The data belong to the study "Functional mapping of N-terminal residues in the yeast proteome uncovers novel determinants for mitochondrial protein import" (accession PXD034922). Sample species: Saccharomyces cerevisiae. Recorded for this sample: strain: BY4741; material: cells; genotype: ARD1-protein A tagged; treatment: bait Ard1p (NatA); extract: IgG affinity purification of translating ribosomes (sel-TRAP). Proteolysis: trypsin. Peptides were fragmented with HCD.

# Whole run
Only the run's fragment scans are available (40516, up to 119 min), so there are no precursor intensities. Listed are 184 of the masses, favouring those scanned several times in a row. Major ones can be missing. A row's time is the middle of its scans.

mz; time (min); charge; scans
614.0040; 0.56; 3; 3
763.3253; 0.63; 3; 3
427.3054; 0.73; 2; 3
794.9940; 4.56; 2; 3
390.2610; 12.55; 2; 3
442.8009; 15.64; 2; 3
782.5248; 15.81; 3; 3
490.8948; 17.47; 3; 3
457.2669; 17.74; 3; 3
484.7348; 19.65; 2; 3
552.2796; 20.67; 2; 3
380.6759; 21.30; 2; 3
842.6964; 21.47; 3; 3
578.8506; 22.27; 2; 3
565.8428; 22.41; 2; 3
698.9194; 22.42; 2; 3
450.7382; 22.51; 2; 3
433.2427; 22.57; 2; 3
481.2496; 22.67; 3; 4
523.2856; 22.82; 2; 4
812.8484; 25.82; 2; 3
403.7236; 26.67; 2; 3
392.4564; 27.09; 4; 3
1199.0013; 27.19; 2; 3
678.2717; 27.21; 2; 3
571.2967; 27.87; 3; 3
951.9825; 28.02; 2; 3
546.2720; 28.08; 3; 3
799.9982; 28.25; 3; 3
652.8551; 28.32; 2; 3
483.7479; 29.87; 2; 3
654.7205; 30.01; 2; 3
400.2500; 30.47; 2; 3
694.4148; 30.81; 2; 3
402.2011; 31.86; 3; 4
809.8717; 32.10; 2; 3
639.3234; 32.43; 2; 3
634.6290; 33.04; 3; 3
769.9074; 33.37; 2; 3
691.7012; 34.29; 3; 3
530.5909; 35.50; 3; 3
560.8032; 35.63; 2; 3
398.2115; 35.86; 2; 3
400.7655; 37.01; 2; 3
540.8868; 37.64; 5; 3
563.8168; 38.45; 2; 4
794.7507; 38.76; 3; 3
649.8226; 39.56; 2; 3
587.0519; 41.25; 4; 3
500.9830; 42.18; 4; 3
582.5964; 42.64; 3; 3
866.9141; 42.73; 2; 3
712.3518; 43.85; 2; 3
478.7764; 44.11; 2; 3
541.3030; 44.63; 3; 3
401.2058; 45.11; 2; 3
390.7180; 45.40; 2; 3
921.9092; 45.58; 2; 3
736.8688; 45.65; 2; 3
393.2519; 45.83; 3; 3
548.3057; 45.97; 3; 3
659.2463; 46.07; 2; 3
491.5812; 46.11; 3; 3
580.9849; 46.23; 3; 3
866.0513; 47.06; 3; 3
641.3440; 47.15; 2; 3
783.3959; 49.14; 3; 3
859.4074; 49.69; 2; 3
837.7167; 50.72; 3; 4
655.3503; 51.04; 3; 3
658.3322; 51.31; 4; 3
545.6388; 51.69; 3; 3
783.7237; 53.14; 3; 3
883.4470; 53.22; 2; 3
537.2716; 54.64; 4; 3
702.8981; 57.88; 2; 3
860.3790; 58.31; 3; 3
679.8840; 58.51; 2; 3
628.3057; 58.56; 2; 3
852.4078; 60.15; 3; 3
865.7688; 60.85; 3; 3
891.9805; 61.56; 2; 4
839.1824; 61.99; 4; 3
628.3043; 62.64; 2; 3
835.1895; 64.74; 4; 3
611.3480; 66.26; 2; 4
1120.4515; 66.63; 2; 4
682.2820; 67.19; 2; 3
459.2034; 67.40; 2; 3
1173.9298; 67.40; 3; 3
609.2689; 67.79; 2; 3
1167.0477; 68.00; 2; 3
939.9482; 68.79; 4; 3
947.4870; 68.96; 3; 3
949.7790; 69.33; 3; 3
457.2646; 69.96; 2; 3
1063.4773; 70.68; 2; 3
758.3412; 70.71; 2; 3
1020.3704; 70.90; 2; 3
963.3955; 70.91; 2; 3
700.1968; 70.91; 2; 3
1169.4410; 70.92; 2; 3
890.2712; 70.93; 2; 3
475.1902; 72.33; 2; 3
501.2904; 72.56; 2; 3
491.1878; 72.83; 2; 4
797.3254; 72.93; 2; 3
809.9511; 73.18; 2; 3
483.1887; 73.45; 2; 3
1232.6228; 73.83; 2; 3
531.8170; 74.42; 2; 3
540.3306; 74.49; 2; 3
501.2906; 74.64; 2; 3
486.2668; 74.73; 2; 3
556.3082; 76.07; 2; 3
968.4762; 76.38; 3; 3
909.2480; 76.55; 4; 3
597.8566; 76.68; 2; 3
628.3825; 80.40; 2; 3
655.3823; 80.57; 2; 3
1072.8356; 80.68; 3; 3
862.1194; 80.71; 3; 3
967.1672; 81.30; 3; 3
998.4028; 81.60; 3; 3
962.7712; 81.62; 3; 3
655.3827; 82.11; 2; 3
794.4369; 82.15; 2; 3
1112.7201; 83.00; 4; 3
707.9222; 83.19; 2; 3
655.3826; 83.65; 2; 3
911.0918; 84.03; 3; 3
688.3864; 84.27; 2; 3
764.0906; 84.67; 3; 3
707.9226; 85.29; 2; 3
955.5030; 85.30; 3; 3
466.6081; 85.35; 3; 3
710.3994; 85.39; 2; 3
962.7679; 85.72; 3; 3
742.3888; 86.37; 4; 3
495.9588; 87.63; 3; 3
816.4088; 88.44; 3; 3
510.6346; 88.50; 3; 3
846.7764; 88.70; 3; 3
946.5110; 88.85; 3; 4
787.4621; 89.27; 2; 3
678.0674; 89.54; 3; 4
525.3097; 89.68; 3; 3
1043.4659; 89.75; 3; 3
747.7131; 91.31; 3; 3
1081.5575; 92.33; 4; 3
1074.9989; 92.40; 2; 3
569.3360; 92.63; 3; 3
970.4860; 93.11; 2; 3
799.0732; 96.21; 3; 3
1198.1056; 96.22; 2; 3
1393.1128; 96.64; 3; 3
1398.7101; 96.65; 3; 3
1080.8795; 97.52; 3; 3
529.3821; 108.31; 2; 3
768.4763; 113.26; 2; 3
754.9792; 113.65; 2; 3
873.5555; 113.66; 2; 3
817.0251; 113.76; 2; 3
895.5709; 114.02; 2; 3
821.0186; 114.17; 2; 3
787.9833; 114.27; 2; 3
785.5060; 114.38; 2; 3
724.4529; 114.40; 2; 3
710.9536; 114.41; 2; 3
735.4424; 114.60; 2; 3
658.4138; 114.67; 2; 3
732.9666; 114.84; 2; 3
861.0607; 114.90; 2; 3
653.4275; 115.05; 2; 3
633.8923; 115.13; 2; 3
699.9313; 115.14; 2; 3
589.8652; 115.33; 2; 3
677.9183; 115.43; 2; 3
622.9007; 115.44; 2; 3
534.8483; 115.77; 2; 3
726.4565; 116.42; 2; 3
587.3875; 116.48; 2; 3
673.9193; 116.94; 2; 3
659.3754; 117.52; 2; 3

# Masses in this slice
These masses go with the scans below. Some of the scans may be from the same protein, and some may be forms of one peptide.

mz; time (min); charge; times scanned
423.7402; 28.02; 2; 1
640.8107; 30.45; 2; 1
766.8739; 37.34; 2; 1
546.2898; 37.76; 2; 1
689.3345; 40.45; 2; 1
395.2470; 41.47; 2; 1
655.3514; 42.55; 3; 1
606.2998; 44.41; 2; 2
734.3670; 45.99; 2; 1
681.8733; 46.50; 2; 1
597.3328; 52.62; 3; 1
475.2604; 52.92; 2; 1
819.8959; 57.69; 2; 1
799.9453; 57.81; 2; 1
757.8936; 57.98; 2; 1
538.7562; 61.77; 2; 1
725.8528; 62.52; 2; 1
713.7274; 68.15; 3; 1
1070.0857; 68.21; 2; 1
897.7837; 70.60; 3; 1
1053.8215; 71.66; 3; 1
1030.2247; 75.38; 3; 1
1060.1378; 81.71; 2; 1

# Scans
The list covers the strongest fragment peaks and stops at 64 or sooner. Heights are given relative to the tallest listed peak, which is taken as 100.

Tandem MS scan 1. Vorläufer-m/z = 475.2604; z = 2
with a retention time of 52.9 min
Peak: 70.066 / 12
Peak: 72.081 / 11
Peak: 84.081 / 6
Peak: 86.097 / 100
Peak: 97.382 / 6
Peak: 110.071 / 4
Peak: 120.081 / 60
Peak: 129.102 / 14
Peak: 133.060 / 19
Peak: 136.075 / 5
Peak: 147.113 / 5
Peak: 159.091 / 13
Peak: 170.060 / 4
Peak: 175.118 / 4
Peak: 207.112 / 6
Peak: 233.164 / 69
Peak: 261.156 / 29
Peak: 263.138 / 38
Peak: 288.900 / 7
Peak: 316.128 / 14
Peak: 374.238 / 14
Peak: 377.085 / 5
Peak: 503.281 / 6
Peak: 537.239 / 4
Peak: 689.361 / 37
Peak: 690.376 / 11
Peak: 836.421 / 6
Peptide: LFWEINK
Reliability: 99%
Alternative assignments: none found
Source protein: Protein PSP2 (PSP2, P50109)
Interpreted peaks: 84.081 immonium K-NH3 | 86.097 immonium L/I | 120.081 immonium F | 129.102 y1-H2O | 147.113 y1 | 159.091 immonium W | 233.164 a2 | 261.156 b2 | 316.128 int(WE) | 374.238 y3 | 503.281 y4 | 689.361 b5 | 836.421 y6

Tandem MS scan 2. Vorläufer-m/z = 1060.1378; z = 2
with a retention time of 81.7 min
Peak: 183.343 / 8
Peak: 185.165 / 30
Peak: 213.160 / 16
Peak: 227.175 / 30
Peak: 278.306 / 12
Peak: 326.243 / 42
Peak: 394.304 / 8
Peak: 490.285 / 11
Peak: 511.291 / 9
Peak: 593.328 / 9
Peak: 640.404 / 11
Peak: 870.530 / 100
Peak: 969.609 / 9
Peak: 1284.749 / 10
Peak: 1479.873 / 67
Peptide: ILVISNPVNSLVPIAVETLK
Reliability: 90%
Alternative assignments: none found
Source protein: Malate dehydrogenase, peroxisomal (MDH3, P32419)
Interpreted peaks: 185.165 int(LV-CO) | 213.160 int(LV) | 227.175 b2 | 326.243 b3 | 490.285 y4 | 511.291 int(PVNSL) | 640.404 b6 | 870.530 y8 | 969.609 y9 | 1479.873 y14

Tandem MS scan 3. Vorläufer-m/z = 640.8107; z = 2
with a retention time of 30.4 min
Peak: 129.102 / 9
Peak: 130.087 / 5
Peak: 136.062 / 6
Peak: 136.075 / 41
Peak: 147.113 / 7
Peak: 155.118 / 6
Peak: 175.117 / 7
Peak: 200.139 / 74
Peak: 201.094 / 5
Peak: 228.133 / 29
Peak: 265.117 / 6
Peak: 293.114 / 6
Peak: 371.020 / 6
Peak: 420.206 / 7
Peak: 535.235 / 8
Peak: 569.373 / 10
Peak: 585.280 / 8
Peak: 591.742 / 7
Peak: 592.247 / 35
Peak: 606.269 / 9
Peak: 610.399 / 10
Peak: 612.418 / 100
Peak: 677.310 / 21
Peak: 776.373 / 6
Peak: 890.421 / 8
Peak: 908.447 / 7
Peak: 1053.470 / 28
Peptide: NIYNVAAN(+0.98)GSEK
Reliability: 98%
Alternative assignments: none found
Source protein: DNA polymerase epsilon catalytic subunit A (POL2, P21951)
Interpreted peaks: 129.102 y1-H2O | 130.087 y1-NH3 | 136.075 immonium Y | 147.113 y1 | 200.139 a2 | 228.133 b2 | 420.206 y4 | 535.235 y5 | 606.269 y6 | 677.310 y7 | 776.373 y8 | 890.421 y9 | 1053.470 y10

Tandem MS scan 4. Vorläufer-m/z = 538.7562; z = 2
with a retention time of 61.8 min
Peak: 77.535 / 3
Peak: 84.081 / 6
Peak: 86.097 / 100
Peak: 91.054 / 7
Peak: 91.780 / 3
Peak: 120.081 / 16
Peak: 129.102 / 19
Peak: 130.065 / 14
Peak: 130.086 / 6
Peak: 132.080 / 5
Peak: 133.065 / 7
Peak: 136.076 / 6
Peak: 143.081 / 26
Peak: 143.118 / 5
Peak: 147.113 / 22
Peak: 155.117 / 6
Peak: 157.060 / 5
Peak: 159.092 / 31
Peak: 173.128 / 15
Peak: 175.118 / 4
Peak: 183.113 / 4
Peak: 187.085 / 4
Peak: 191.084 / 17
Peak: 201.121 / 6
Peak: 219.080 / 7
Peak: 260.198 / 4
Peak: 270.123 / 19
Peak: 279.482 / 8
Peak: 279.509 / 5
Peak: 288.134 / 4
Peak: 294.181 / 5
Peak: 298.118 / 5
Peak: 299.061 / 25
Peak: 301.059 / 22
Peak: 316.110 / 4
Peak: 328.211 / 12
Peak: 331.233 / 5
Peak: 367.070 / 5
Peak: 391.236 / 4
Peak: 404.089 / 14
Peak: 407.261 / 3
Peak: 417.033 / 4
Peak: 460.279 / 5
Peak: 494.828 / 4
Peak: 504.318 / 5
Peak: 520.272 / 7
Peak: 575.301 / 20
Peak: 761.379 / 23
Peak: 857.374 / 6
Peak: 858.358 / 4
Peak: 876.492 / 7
Peptide: EWWDEALK
Reliability: 99%
Alternative assignments: none found
Source protein: DNA polymerase epsilon catalytic subunit A (POL2, P21951)
Interpreted peaks: 84.081 immonium K-NH3 | 86.097 immonium L/I | 129.102 y1-H2O | 130.086 y1-NH3 | 147.113 y1 | 159.092 immonium W | 260.198 y2 | 288.134 a2 | 298.118 b2-H2O | 331.233 y3 | 460.279 y4 | 575.301 y5 | 761.379 y6

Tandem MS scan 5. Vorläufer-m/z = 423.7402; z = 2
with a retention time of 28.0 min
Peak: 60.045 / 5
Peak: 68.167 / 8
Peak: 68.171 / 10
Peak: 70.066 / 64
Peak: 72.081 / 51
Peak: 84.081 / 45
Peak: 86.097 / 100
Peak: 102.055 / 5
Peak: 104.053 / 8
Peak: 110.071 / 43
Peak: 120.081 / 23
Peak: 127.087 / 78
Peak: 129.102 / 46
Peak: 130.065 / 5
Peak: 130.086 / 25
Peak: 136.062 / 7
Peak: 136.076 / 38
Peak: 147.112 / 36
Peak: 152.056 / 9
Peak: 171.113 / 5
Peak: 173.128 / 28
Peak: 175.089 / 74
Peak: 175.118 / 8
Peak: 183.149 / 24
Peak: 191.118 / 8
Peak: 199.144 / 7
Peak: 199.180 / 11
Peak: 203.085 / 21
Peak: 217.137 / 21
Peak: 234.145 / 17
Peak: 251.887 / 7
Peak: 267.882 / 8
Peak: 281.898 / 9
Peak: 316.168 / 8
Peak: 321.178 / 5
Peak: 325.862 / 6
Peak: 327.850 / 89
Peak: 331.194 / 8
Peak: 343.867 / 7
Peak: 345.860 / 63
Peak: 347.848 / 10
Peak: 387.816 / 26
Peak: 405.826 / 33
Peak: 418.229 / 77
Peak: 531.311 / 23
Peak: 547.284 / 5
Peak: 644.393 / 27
Peptide: AMILPSSK
Reliability: 99%
Alternative assignments: none found
Source protein: DNA polymerase epsilon catalytic subunit A (POL2, P21951)
Interpreted peaks: 60.045 immonium S | 70.066 immonium P | 84.081 immonium K-NH3 | 86.097 immonium L/I | 104.053 immonium M | 129.102 y1-H2O | 130.086 y1-NH3 | 147.112 y1 | 175.089 a2 | 203.085 b2 | 234.145 y2 | 316.168 b3 | 321.178 y3 | 418.229 y4 | 531.311 y5 | 644.393 y6

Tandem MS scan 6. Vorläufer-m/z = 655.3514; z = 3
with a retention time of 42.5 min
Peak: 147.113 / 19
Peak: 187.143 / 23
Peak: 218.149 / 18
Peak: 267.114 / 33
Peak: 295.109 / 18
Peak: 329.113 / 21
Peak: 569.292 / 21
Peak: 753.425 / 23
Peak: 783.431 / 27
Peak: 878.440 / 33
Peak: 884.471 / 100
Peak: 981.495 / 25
Peptide: ERPLSIGNNVTTLSYTAK
Reliability: 90%
Alternative assignments: none found
Source protein: Serine/threonine-protein kinase PKH3 (PKH3, Q03306)
Interpreted peaks: 147.113 y1 | 218.149 y2 | 569.292 y5 | 753.425 b7 | 783.431 y7 | 884.471 y8 | 981.495 b9

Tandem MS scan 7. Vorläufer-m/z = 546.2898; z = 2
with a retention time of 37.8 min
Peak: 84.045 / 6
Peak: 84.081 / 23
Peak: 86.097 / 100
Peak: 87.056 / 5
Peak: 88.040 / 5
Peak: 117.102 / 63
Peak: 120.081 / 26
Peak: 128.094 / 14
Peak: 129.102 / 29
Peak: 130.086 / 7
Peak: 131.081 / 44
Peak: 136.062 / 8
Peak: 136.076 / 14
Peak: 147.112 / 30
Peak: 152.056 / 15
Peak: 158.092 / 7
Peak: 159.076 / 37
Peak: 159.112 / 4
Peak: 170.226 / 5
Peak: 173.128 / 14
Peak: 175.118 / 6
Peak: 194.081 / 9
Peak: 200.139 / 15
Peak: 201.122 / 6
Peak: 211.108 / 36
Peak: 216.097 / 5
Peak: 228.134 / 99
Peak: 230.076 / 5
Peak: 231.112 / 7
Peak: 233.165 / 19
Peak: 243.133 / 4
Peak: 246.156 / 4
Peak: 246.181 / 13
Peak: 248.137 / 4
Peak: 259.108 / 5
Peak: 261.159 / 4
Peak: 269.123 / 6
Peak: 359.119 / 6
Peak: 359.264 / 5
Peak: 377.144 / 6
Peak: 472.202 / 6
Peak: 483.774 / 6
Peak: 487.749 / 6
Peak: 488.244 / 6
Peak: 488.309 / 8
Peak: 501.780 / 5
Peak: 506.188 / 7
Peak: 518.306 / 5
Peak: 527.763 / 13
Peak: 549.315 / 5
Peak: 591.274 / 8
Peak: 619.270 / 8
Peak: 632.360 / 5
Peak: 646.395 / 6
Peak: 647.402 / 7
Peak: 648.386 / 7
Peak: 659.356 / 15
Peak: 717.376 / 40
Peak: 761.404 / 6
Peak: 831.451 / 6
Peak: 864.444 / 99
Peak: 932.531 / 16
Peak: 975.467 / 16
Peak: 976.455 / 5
Peptide: VQFGGDEIVK
Reliability: 99%
Alternative assignments: none found
Source protein: Malate dehydrogenase, peroxisomal (MDH3, P32419)
Interpreted peaks: 84.045 immonium E-H2O | 84.081 immonium K-NH3 | 86.097 immonium L/I | 88.040 immonium D | 120.081 immonium F | 129.102 y1-H2O | 130.086 y1-NH3 | 147.112 y1 | 200.139 a2 | 211.108 b2-NH3 | 228.134 b2 | 230.076 int(GGD) | 243.133 int(EI) | 246.181 y2 | 359.119 int(GGDE) | 359.264 y3 | 377.144 int(FGGD) | 487.749 y9-H2O 2+ | 488.244 y9-NH3 2+ | 488.309 y4 | 717.376 y7 | 864.444 y8 | 975.467 y9-NH3

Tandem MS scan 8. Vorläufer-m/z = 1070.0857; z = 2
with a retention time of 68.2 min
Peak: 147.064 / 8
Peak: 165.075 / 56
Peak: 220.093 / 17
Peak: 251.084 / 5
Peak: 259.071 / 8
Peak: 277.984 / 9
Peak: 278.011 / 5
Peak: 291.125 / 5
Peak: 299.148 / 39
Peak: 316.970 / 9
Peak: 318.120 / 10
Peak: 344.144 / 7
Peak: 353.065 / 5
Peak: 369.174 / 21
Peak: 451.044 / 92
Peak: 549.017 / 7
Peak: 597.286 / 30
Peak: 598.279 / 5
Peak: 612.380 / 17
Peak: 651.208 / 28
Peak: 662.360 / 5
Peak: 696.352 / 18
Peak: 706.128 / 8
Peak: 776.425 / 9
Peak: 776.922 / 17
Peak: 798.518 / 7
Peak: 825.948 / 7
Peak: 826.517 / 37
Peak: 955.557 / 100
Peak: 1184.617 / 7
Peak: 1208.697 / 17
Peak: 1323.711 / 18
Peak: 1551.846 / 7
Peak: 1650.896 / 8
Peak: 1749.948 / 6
Peptide: RITQITIEPGVDVEVVVASN
Reliability: 99%
Alternative assignments: none found
Source protein: Small ribosomal subunit protein uS10 (RPS20, P38701)
Interpreted peaks: 220.093 y2 | 291.125 y3 | 344.144 int(DVE) | 369.174 int(PGVD) | 597.286 int(PGVDVE) | 612.380 b5 | 662.360 b12 2+ | 776.425 b14 2+ | 776.922 b14 2+ 13C | 798.518 a7 | 825.948 b15 2+ | 826.517 b7 | 955.557 b8 | 1184.617 y12 | 1208.697 b11 | 1323.711 b12 | 1551.846 b14 | 1650.896 b15 | 1749.948 b16

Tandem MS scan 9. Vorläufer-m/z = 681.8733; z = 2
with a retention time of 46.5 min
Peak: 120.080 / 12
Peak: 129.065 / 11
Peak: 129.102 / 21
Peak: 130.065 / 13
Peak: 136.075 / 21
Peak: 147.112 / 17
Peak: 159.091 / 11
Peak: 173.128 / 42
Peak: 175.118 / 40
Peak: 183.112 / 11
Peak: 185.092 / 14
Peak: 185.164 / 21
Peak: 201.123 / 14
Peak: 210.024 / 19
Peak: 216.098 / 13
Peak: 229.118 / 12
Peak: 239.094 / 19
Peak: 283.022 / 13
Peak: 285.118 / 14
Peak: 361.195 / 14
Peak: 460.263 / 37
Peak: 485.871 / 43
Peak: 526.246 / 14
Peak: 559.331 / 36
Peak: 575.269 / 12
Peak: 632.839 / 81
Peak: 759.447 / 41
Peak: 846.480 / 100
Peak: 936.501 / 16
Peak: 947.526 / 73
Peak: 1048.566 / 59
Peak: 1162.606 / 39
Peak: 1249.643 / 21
Peptide: ISNTTSSIVVWR
Reliability: 99%
Alternative assignments: none found
Source protein: Serine/threonine-protein kinase PKH3 (PKH3, Q03306)
Interpreted peaks: 159.091 immonium W | 173.128 a2 | 175.118 y1 | 183.112 b2-H2O | 201.123 b2 | 216.098 int(NT) | 361.195 y2 | 460.263 y3 | 559.331 y4 | 759.447 y6 | 846.480 y7 | 947.526 y8 | 1048.566 y9 | 1162.606 y10 | 1249.643 y11

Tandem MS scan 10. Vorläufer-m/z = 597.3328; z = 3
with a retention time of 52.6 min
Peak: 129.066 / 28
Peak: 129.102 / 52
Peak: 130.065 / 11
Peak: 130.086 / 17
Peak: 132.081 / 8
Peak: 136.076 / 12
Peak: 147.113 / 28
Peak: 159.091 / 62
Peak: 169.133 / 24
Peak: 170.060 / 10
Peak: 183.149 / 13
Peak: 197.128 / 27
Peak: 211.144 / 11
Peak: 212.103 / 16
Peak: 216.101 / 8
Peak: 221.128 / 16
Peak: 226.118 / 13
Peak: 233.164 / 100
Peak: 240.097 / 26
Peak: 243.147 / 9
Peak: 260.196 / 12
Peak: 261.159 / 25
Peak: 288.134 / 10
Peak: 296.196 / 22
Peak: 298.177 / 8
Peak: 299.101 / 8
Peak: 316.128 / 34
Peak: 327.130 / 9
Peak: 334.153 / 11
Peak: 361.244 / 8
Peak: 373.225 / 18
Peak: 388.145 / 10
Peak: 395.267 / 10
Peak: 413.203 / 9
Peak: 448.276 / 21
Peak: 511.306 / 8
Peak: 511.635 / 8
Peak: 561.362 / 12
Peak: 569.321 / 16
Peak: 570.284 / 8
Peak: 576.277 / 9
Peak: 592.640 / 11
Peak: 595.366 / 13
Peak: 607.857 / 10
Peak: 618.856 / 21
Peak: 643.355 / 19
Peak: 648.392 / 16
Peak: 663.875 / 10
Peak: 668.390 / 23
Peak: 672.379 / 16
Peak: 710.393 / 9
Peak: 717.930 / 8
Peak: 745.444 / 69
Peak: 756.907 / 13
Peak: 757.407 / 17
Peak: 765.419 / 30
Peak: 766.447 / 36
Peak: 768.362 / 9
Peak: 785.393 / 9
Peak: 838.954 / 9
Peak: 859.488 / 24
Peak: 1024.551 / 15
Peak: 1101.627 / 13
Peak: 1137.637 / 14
Peptide: LFWEINKNPSISTLK
Reliability: 99%
Alternative assignments: none found
Source protein: Protein PSP2 (PSP2, P50109)
Interpreted peaks: 129.102 y1-H2O | 130.086 y1-NH3 | 147.113 y1 | 159.091 immonium W | 212.103 int(NP) | 233.164 a2 | 243.147 b2-H2O | 260.196 y2 | 261.159 b2 | 288.134 int(WE-CO) | 298.177 int(PSI) | 316.128 int(WE) | 334.153 int(FW) | 361.244 y3 | 373.225 y7 2+ | 448.276 y4 | 561.362 y5 | 576.277 b4 | 607.857 y11 2+ | 648.392 y6 | 672.379 y12 2+ | 745.444 y7 | 765.419 y13 2+ | 785.393 b6-H2O | 838.954 y14 2+ | 859.488 y8 | 1101.627 y10

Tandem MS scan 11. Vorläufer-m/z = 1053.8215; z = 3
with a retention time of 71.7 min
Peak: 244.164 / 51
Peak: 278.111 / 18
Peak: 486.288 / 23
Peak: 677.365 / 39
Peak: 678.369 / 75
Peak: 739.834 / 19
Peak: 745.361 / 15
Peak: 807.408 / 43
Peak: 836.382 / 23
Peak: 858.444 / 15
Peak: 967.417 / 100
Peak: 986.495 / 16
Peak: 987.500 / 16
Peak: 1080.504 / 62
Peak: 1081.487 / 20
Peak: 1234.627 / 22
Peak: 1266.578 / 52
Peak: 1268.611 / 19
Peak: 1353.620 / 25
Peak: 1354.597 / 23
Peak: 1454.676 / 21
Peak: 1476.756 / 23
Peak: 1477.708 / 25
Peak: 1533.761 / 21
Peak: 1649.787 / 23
Peptide: APLPDHGGIQNDFDLNTSWIMNDSEFPK via the M+1 peak
Reliability: 55%
Alternative assignments: APLPDHGGIQN(+0.98)DFDLNTSWIMNDSEFPK 25%
Either deamidation, or the instrument picked a heavier isotope.
Source protein: DNA polymerase epsilon catalytic subunit A (POL2, P21951), if the peptide is right
Interpreted peaks (top candidate): 244.164 y2 | 745.361 b8 | 836.382 y7 | 858.444 b9 | 967.417 y8 | 986.495 b10 | 987.500 b10 13C | 1080.504 y9 | 1266.578 y10 | 1353.620 y11 | 1454.676 y12

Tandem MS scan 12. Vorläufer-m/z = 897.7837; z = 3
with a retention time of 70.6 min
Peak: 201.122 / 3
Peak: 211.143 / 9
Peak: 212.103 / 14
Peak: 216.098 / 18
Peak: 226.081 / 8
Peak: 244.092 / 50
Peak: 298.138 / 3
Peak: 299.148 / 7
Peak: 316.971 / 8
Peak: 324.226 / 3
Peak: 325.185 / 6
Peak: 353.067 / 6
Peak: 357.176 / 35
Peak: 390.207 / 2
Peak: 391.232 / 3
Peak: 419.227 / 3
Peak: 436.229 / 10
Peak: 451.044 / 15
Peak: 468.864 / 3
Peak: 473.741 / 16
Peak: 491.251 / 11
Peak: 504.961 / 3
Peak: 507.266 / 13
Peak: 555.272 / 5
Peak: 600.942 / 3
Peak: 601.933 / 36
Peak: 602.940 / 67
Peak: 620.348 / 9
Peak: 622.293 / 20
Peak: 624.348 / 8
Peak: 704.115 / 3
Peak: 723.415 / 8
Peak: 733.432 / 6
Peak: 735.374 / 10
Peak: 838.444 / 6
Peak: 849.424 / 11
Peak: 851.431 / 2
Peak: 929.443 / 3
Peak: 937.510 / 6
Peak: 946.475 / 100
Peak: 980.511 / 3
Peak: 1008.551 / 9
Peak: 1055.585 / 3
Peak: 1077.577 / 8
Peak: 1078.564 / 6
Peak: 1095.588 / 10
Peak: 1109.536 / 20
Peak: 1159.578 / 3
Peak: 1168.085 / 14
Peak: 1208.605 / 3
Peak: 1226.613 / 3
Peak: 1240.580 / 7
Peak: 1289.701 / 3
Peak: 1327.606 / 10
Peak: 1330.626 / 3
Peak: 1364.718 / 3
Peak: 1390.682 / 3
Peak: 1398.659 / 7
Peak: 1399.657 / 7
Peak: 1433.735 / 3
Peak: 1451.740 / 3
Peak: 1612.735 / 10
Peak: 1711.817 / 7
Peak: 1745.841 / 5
Peptide: NELPLIYHVDVASMYPNIMTTNR
Reliability: 99%
Alternative assignments: none found
Source protein: DNA polymerase epsilon catalytic subunit A (POL2, P21951)
Interpreted peaks: 211.143 int(LP) | 212.103 int(PN) | 216.098 a2 | 226.081 b2-H2O | 244.092 b2 | 324.226 int(LPL) | 325.185 int(PNI) | 357.176 b3 | 390.207 y3 | 473.741 y8 2+ | 491.251 y4 | 555.272 y9 2+ | 622.293 y5 | 624.348 int(PLIYH) | 723.415 int(PLIYHV) | 735.374 y6 | 849.424 y7 | 929.443 y8-NH3 | 946.475 y8 | 980.511 b8 | 1109.536 y9 | 1159.578 y20-NH3 2+ | 1168.085 y20 2+ | 1240.580 y10 | 1327.606 y11 | 1364.718 b12 | 1398.659 y12 | 1399.657 y12 13C | 1433.735 b13-H2O | 1451.740 b13 | 1612.735 y14 | 1711.817 y15 | 1745.841 b15

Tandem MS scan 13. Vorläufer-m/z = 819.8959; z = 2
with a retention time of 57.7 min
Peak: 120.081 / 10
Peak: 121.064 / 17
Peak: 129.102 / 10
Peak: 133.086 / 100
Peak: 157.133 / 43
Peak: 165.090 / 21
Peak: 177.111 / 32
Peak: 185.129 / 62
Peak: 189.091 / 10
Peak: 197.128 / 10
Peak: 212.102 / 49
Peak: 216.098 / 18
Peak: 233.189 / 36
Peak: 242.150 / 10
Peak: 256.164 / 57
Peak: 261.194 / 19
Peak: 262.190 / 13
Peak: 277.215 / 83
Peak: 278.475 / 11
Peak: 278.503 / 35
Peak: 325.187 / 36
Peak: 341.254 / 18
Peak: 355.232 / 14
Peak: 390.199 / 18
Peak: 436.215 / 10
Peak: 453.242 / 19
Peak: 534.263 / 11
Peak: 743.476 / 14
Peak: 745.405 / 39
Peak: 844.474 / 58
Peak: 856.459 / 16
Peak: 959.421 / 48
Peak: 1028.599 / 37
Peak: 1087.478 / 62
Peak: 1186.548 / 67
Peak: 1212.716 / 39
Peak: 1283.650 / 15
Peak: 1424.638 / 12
Peptide: GAPNIVQYFDSNASR
Reliability: 90%
Alternative assignments: none found
Source protein: Serine/threonine-protein kinase AKL1 (AKL1, P38080)
Interpreted peaks: 120.081 immonium F | 436.215 b5-NH3 | 453.242 b5 | 534.263 y5 | 959.421 y8 | 1087.478 y9 | 1186.548 y10

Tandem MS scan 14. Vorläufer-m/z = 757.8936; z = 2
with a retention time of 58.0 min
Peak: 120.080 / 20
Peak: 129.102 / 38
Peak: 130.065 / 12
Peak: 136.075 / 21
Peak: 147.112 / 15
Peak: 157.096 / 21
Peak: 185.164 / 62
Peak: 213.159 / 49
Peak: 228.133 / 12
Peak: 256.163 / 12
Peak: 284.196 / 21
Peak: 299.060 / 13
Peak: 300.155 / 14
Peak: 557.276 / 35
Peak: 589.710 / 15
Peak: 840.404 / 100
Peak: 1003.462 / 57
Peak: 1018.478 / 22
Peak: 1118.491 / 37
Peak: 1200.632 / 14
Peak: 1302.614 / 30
Peptide: IVALDYPWGPNNR
Reliability: 99%
Alternative assignments: none found
Source protein: Serine/threonine-protein kinase PKH3 (PKH3, Q03306)
Interpreted peaks: 136.075 immonium Y | 185.164 a2 | 213.159 b2 | 284.196 b3 | 300.155 int(ALD) | 557.276 y5 | 840.404 y7 | 1003.462 y8 | 1118.491 y9 | 1302.614 y11

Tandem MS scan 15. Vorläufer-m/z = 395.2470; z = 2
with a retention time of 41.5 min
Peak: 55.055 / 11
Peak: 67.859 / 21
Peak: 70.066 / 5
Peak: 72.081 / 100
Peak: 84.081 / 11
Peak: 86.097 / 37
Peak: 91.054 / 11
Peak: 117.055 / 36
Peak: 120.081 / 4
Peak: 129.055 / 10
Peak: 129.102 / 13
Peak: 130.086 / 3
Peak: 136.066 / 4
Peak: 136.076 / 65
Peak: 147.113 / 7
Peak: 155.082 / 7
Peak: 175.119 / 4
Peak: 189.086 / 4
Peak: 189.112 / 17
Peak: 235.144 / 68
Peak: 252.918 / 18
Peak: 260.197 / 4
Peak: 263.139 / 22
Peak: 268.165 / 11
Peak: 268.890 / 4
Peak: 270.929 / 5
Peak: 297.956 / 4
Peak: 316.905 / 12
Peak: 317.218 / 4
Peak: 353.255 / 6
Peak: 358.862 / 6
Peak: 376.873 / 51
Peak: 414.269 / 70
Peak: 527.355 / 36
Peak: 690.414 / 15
Peptide: VYLPGLK
Reliability: 99%
Alternative assignments: none found
Source protein: Malate dehydrogenase, peroxisomal (MDH3, P32419)
Interpreted peaks: 70.066 immonium P | 72.081 immonium V | 84.081 immonium K-NH3 | 86.097 immonium L/I | 129.102 y1-H2O | 130.086 y1-NH3 | 136.076 immonium Y | 147.113 y1 | 155.082 int(PG) | 235.144 a2 | 260.197 y2 | 263.139 b2 | 268.165 int(LPG) | 317.218 y3 | 414.269 y4 | 527.355 y5 | 690.414 y6

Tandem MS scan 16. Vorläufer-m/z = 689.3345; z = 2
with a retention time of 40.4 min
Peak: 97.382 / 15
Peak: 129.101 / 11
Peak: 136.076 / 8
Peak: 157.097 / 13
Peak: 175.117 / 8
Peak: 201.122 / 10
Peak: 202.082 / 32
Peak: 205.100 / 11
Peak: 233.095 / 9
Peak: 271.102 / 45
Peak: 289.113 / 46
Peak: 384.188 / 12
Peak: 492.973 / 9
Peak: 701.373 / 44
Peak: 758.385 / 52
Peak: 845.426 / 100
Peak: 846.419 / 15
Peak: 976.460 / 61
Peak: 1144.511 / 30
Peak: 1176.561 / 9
Peptide: SNSLMSGPPGQFR
Reliability: 99%
Alternative assignments: none found
Source protein: Uncharacterized protein YMR124W (YMR124W, P39523)
Interpreted peaks: 175.117 y1 | 201.122 int(SL) | 202.082 b2 | 271.102 b3-H2O | 289.113 b3 | 384.188 b4-H2O | 701.373 y6 | 758.385 y7 | 845.426 y8 | 976.460 y9 | 1176.561 y11

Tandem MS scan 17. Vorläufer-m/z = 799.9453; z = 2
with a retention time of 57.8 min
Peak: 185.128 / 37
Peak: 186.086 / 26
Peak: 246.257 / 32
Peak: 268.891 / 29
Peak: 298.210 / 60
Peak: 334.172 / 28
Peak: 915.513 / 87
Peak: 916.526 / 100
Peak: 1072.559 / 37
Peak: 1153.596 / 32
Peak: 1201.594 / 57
Peptide: LALVEAQDELQQLK via the M+1 peak
Reliability: 90%
Alternative assignments: none found
Source protein: Structural maintenance of chromosomes protein 6 (SMC6, Q12749)
Interpreted peaks: 185.128 b2 | 298.210 b3 | 1072.559 y9 | 1201.594 y10

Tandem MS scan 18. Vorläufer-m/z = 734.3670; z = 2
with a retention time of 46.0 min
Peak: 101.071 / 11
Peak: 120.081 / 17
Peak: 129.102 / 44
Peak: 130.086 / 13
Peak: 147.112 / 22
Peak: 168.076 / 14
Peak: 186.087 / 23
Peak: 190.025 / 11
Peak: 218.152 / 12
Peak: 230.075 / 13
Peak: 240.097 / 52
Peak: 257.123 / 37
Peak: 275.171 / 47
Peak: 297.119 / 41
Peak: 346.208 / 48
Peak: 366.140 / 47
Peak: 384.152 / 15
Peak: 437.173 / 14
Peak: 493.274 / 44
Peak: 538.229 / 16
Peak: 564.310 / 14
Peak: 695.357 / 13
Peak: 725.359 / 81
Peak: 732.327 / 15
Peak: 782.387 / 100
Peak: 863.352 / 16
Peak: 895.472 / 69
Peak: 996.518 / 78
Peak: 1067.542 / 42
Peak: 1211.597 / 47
Peptide: QGAGSATLSMAFAGAK
Reliability: 99%
Alternative assignments: none found
Source protein: Malate dehydrogenase, peroxisomal (MDH3, P32419)
Interpreted peaks: 101.071 a1 | 120.081 immonium F | 129.102 y1-H2O | 130.086 y1-NH3 | 147.112 y1 | 168.076 b2-H2O | 186.087 b2 | 218.152 y2 | 240.097 b3-NH3 | 257.123 b3 | 275.171 y3 | 297.119 b4-NH3 | 346.208 y4 | 384.152 b5-NH3 | 493.274 y5 | 564.310 y6 | 695.357 y7 | 725.359 precursor-H2O 2+ | 782.387 y8 | 895.472 y9 | 996.518 y10 | 1067.542 y11 | 1211.597 y13

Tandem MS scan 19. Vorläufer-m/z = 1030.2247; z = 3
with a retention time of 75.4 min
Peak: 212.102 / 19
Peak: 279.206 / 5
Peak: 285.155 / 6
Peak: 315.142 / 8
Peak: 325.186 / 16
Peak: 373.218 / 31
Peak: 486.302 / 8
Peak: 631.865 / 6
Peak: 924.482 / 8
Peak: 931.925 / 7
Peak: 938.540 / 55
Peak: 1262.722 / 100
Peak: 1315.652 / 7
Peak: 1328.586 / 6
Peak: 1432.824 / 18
Peptide: GIWQSQGQSLQQTTLGLPNIPQNILPTR
Reliability: 60%
Alternative assignments: none found
Source protein: Serine/threonine-protein kinase PKH3 (PKH3, Q03306), if the peptide is right
Interpreted peaks: 212.102 int(PN) | 315.142 int(WQ) | 325.186 int(LPN) | 373.218 y3 | 486.302 y4 | 631.865 y11 2+ | 938.540 y8 | 1262.722 y11 | 1432.824 y13

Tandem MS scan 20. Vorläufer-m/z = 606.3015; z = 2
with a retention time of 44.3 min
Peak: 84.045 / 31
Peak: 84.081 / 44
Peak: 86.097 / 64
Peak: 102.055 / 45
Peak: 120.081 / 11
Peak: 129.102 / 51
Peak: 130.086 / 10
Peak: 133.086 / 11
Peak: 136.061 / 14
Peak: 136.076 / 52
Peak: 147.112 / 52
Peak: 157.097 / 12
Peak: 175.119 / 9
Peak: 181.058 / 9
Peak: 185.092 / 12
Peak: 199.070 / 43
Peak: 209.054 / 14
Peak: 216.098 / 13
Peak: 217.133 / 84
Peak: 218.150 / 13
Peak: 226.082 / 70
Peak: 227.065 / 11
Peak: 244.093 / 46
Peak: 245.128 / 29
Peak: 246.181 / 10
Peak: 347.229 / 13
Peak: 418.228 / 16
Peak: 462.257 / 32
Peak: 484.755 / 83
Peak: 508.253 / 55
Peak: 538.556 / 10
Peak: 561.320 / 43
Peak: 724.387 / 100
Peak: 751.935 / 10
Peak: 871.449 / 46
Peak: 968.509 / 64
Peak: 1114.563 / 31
Peptide: ENPFYVDTVK
Reliability: 99%
Alternative assignments: none found
Source protein: DNA polymerase epsilon catalytic subunit A (POL2, P21951)
Interpreted peaks: 84.045 immonium E-H2O | 84.081 immonium K-NH3 | 102.055 a1 | 120.081 immonium F | 129.102 y1-H2O | 130.086 y1-NH3 | 136.076 immonium Y | 147.112 y1 | 216.098 a2 | 217.133 int(PF-CO) | 226.082 b2-H2O | 227.065 b2-NH3 | 244.093 b2 | 245.128 int(PF) | 246.181 y2 | 347.229 y3 | 462.257 y4 | 484.755 y8 2+ | 561.320 y5 | 724.387 y6 | 871.449 y7 | 968.509 y8

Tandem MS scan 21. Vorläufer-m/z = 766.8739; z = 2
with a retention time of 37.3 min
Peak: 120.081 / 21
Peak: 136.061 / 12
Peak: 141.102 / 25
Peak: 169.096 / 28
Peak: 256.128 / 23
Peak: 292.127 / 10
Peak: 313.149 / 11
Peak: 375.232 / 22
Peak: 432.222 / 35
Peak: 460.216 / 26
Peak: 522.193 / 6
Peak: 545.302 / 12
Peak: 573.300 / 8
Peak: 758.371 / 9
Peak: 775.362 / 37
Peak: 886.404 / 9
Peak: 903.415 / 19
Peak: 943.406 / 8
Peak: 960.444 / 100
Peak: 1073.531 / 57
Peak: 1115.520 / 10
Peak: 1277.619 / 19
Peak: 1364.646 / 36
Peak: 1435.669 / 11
Peptide: PASGFLGQGNNDSIR
Reliability: 99%
Alternative assignments: none found
Source protein: Protein PSP2 (PSP2, P50109)
Interpreted peaks: 120.081 immonium F | 141.102 a2 | 169.096 b2 | 256.128 b3 | 292.127 int(SGF) | 313.149 b4 | 375.232 y3 | 432.222 a5 | 460.216 b5 | 545.302 a6 | 573.300 b6 | 758.371 b8 | 775.362 y7 | 886.404 y8-NH3 | 903.415 y8 | 960.444 y9 | 1073.531 y10 | 1277.619 y12 | 1364.646 y13

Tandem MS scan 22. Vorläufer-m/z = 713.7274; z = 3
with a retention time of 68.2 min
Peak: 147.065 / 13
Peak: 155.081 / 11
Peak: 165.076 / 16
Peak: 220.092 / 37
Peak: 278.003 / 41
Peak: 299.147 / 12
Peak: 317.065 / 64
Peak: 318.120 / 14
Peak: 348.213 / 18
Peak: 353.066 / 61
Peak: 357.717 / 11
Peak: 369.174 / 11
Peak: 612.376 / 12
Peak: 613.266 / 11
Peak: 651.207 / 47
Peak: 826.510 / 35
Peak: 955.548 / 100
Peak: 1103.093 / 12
Same neutral mass as scan 8, at another charge and at about the same time. Recurring here: that scan's b5, b7, b8 and y2.
Peptide: RITQITIEPGVDVEVVVASN
Reliability: 60%
Alternative assignments: none found
Source protein: Small ribosomal subunit protein uS10 (RPS20, P38701), if the peptide is right
Interpreted peaks: 220.092 y2 | 348.213 b6-H2O 2+ | 612.376 b5 | 826.510 b7 | 955.548 b8

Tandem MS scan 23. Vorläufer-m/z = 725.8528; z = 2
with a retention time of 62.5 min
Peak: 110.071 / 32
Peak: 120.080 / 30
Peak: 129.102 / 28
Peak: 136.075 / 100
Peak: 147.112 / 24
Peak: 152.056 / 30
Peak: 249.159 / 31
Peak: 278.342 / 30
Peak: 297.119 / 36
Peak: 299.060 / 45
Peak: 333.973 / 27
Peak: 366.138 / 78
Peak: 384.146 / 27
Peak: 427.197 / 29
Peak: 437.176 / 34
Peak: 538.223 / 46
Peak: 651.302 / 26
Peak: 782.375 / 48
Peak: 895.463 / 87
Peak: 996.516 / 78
Relative to scan 18, this peptide measures about 17.03 Da lighter. Recurring here: that scan's y1, y8, y9 and y10.
Peptide: (-17.03)-QGAGSATLSMAFAGAK
Reliability: 90%
Alternative assignments: none found
Source protein: Malate dehydrogenase, peroxisomal (MDH3, P32419)
Interpreted peaks: 120.080 immonium F | 129.102 y1-H2O | 147.112 y1 | 297.119 b4 | 366.138 b5-H2O | 384.146 b5 | 437.176 b6-H2O | 538.223 b7-H2O | 651.302 b8-H2O | 782.375 y8 | 895.463 y9 | 996.516 y10

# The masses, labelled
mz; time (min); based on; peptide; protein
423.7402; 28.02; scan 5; AMILPSSK; POL2
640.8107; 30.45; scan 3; NIYNVAAN(+0.98)GSEK; POL2
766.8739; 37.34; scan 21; PASGFLGQGNNDSIR; PSP2
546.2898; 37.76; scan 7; VQFGGDEIVK; MDH3
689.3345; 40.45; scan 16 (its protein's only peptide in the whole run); SNSLMSGPPGQFR; YMR124W (rests on one peptide)
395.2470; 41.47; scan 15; VYLPGLK; MDH3
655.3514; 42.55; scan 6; ERPLSIGNNVTTLSYTAK; PKH3
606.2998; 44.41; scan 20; ENPFYVDTVK; POL2
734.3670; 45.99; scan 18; QGAGSATLSMAFAGAK; MDH3
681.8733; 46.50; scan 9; ISNTTSSIVVWR; PKH3
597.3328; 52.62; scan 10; LFWEINKNPSISTLK; PSP2
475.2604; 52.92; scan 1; LFWEINK; PSP2
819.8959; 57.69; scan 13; GAPNIVQYFDSNASR; AKL1
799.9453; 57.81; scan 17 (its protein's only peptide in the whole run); LALVEAQDELQQLK via the M+1 peak; SMC6 (rests on one peptide)
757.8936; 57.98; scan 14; IVALDYPWGPNNR; PKH3
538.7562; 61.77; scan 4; EWWDEALK; POL2
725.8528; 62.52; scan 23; (-17.03)-QGAGSATLSMAFAGAK; MDH3
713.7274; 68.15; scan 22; RITQITIEPGVDVEVVVASN (uncertain); RPS20, if the peptide is right
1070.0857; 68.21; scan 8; RITQITIEPGVDVEVVVASN; RPS20
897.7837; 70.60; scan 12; NELPLIYHVDVASMYPNIMTTNR; POL2
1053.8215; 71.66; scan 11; APLPDHGGIQNDFDLNTSWIMNDSEFPK via the M+1 peak (uncertain); POL2, if the peptide is right
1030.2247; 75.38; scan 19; GIWQSQGQSLQQTTLGLPNIPQNILPTR (uncertain); PKH3, if the peptide is right
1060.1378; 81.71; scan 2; ILVISNPVNSLVPIAVETLK; MDH3

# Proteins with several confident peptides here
- Scans 1, 10 and 21: 3 peptides of Protein PSP2 (PSP2, P50109). These scans cover residues 141-155 and 520-534 of its 593 residues.
- Scans 2, 7, 15, 18 and 23: 4 peptides of Malate dehydrogenase, peroxisomal (MDH3, P32419). These scans cover residues 113-132, 216-225, 228-243 and 266-272 of its 343 residues.
- Scans 3, 4, 5, 12 and 20: 5 peptides of DNA polymerase epsilon catalytic subunit A (POL2, P21951). These scans cover residues 221-232, 631-653, 766-775, 952-959 and 1797-1804 of its 2222 residues. Scan 11 may belong here too.
- Scans 6, 9 and 14: 3 peptides of Serine/threonine-protein kinase PKH3 (PKH3, Q03306). These scans cover residues 242-254, 359-370 and 692-709 of its 898 residues. Scan 19 may belong here too.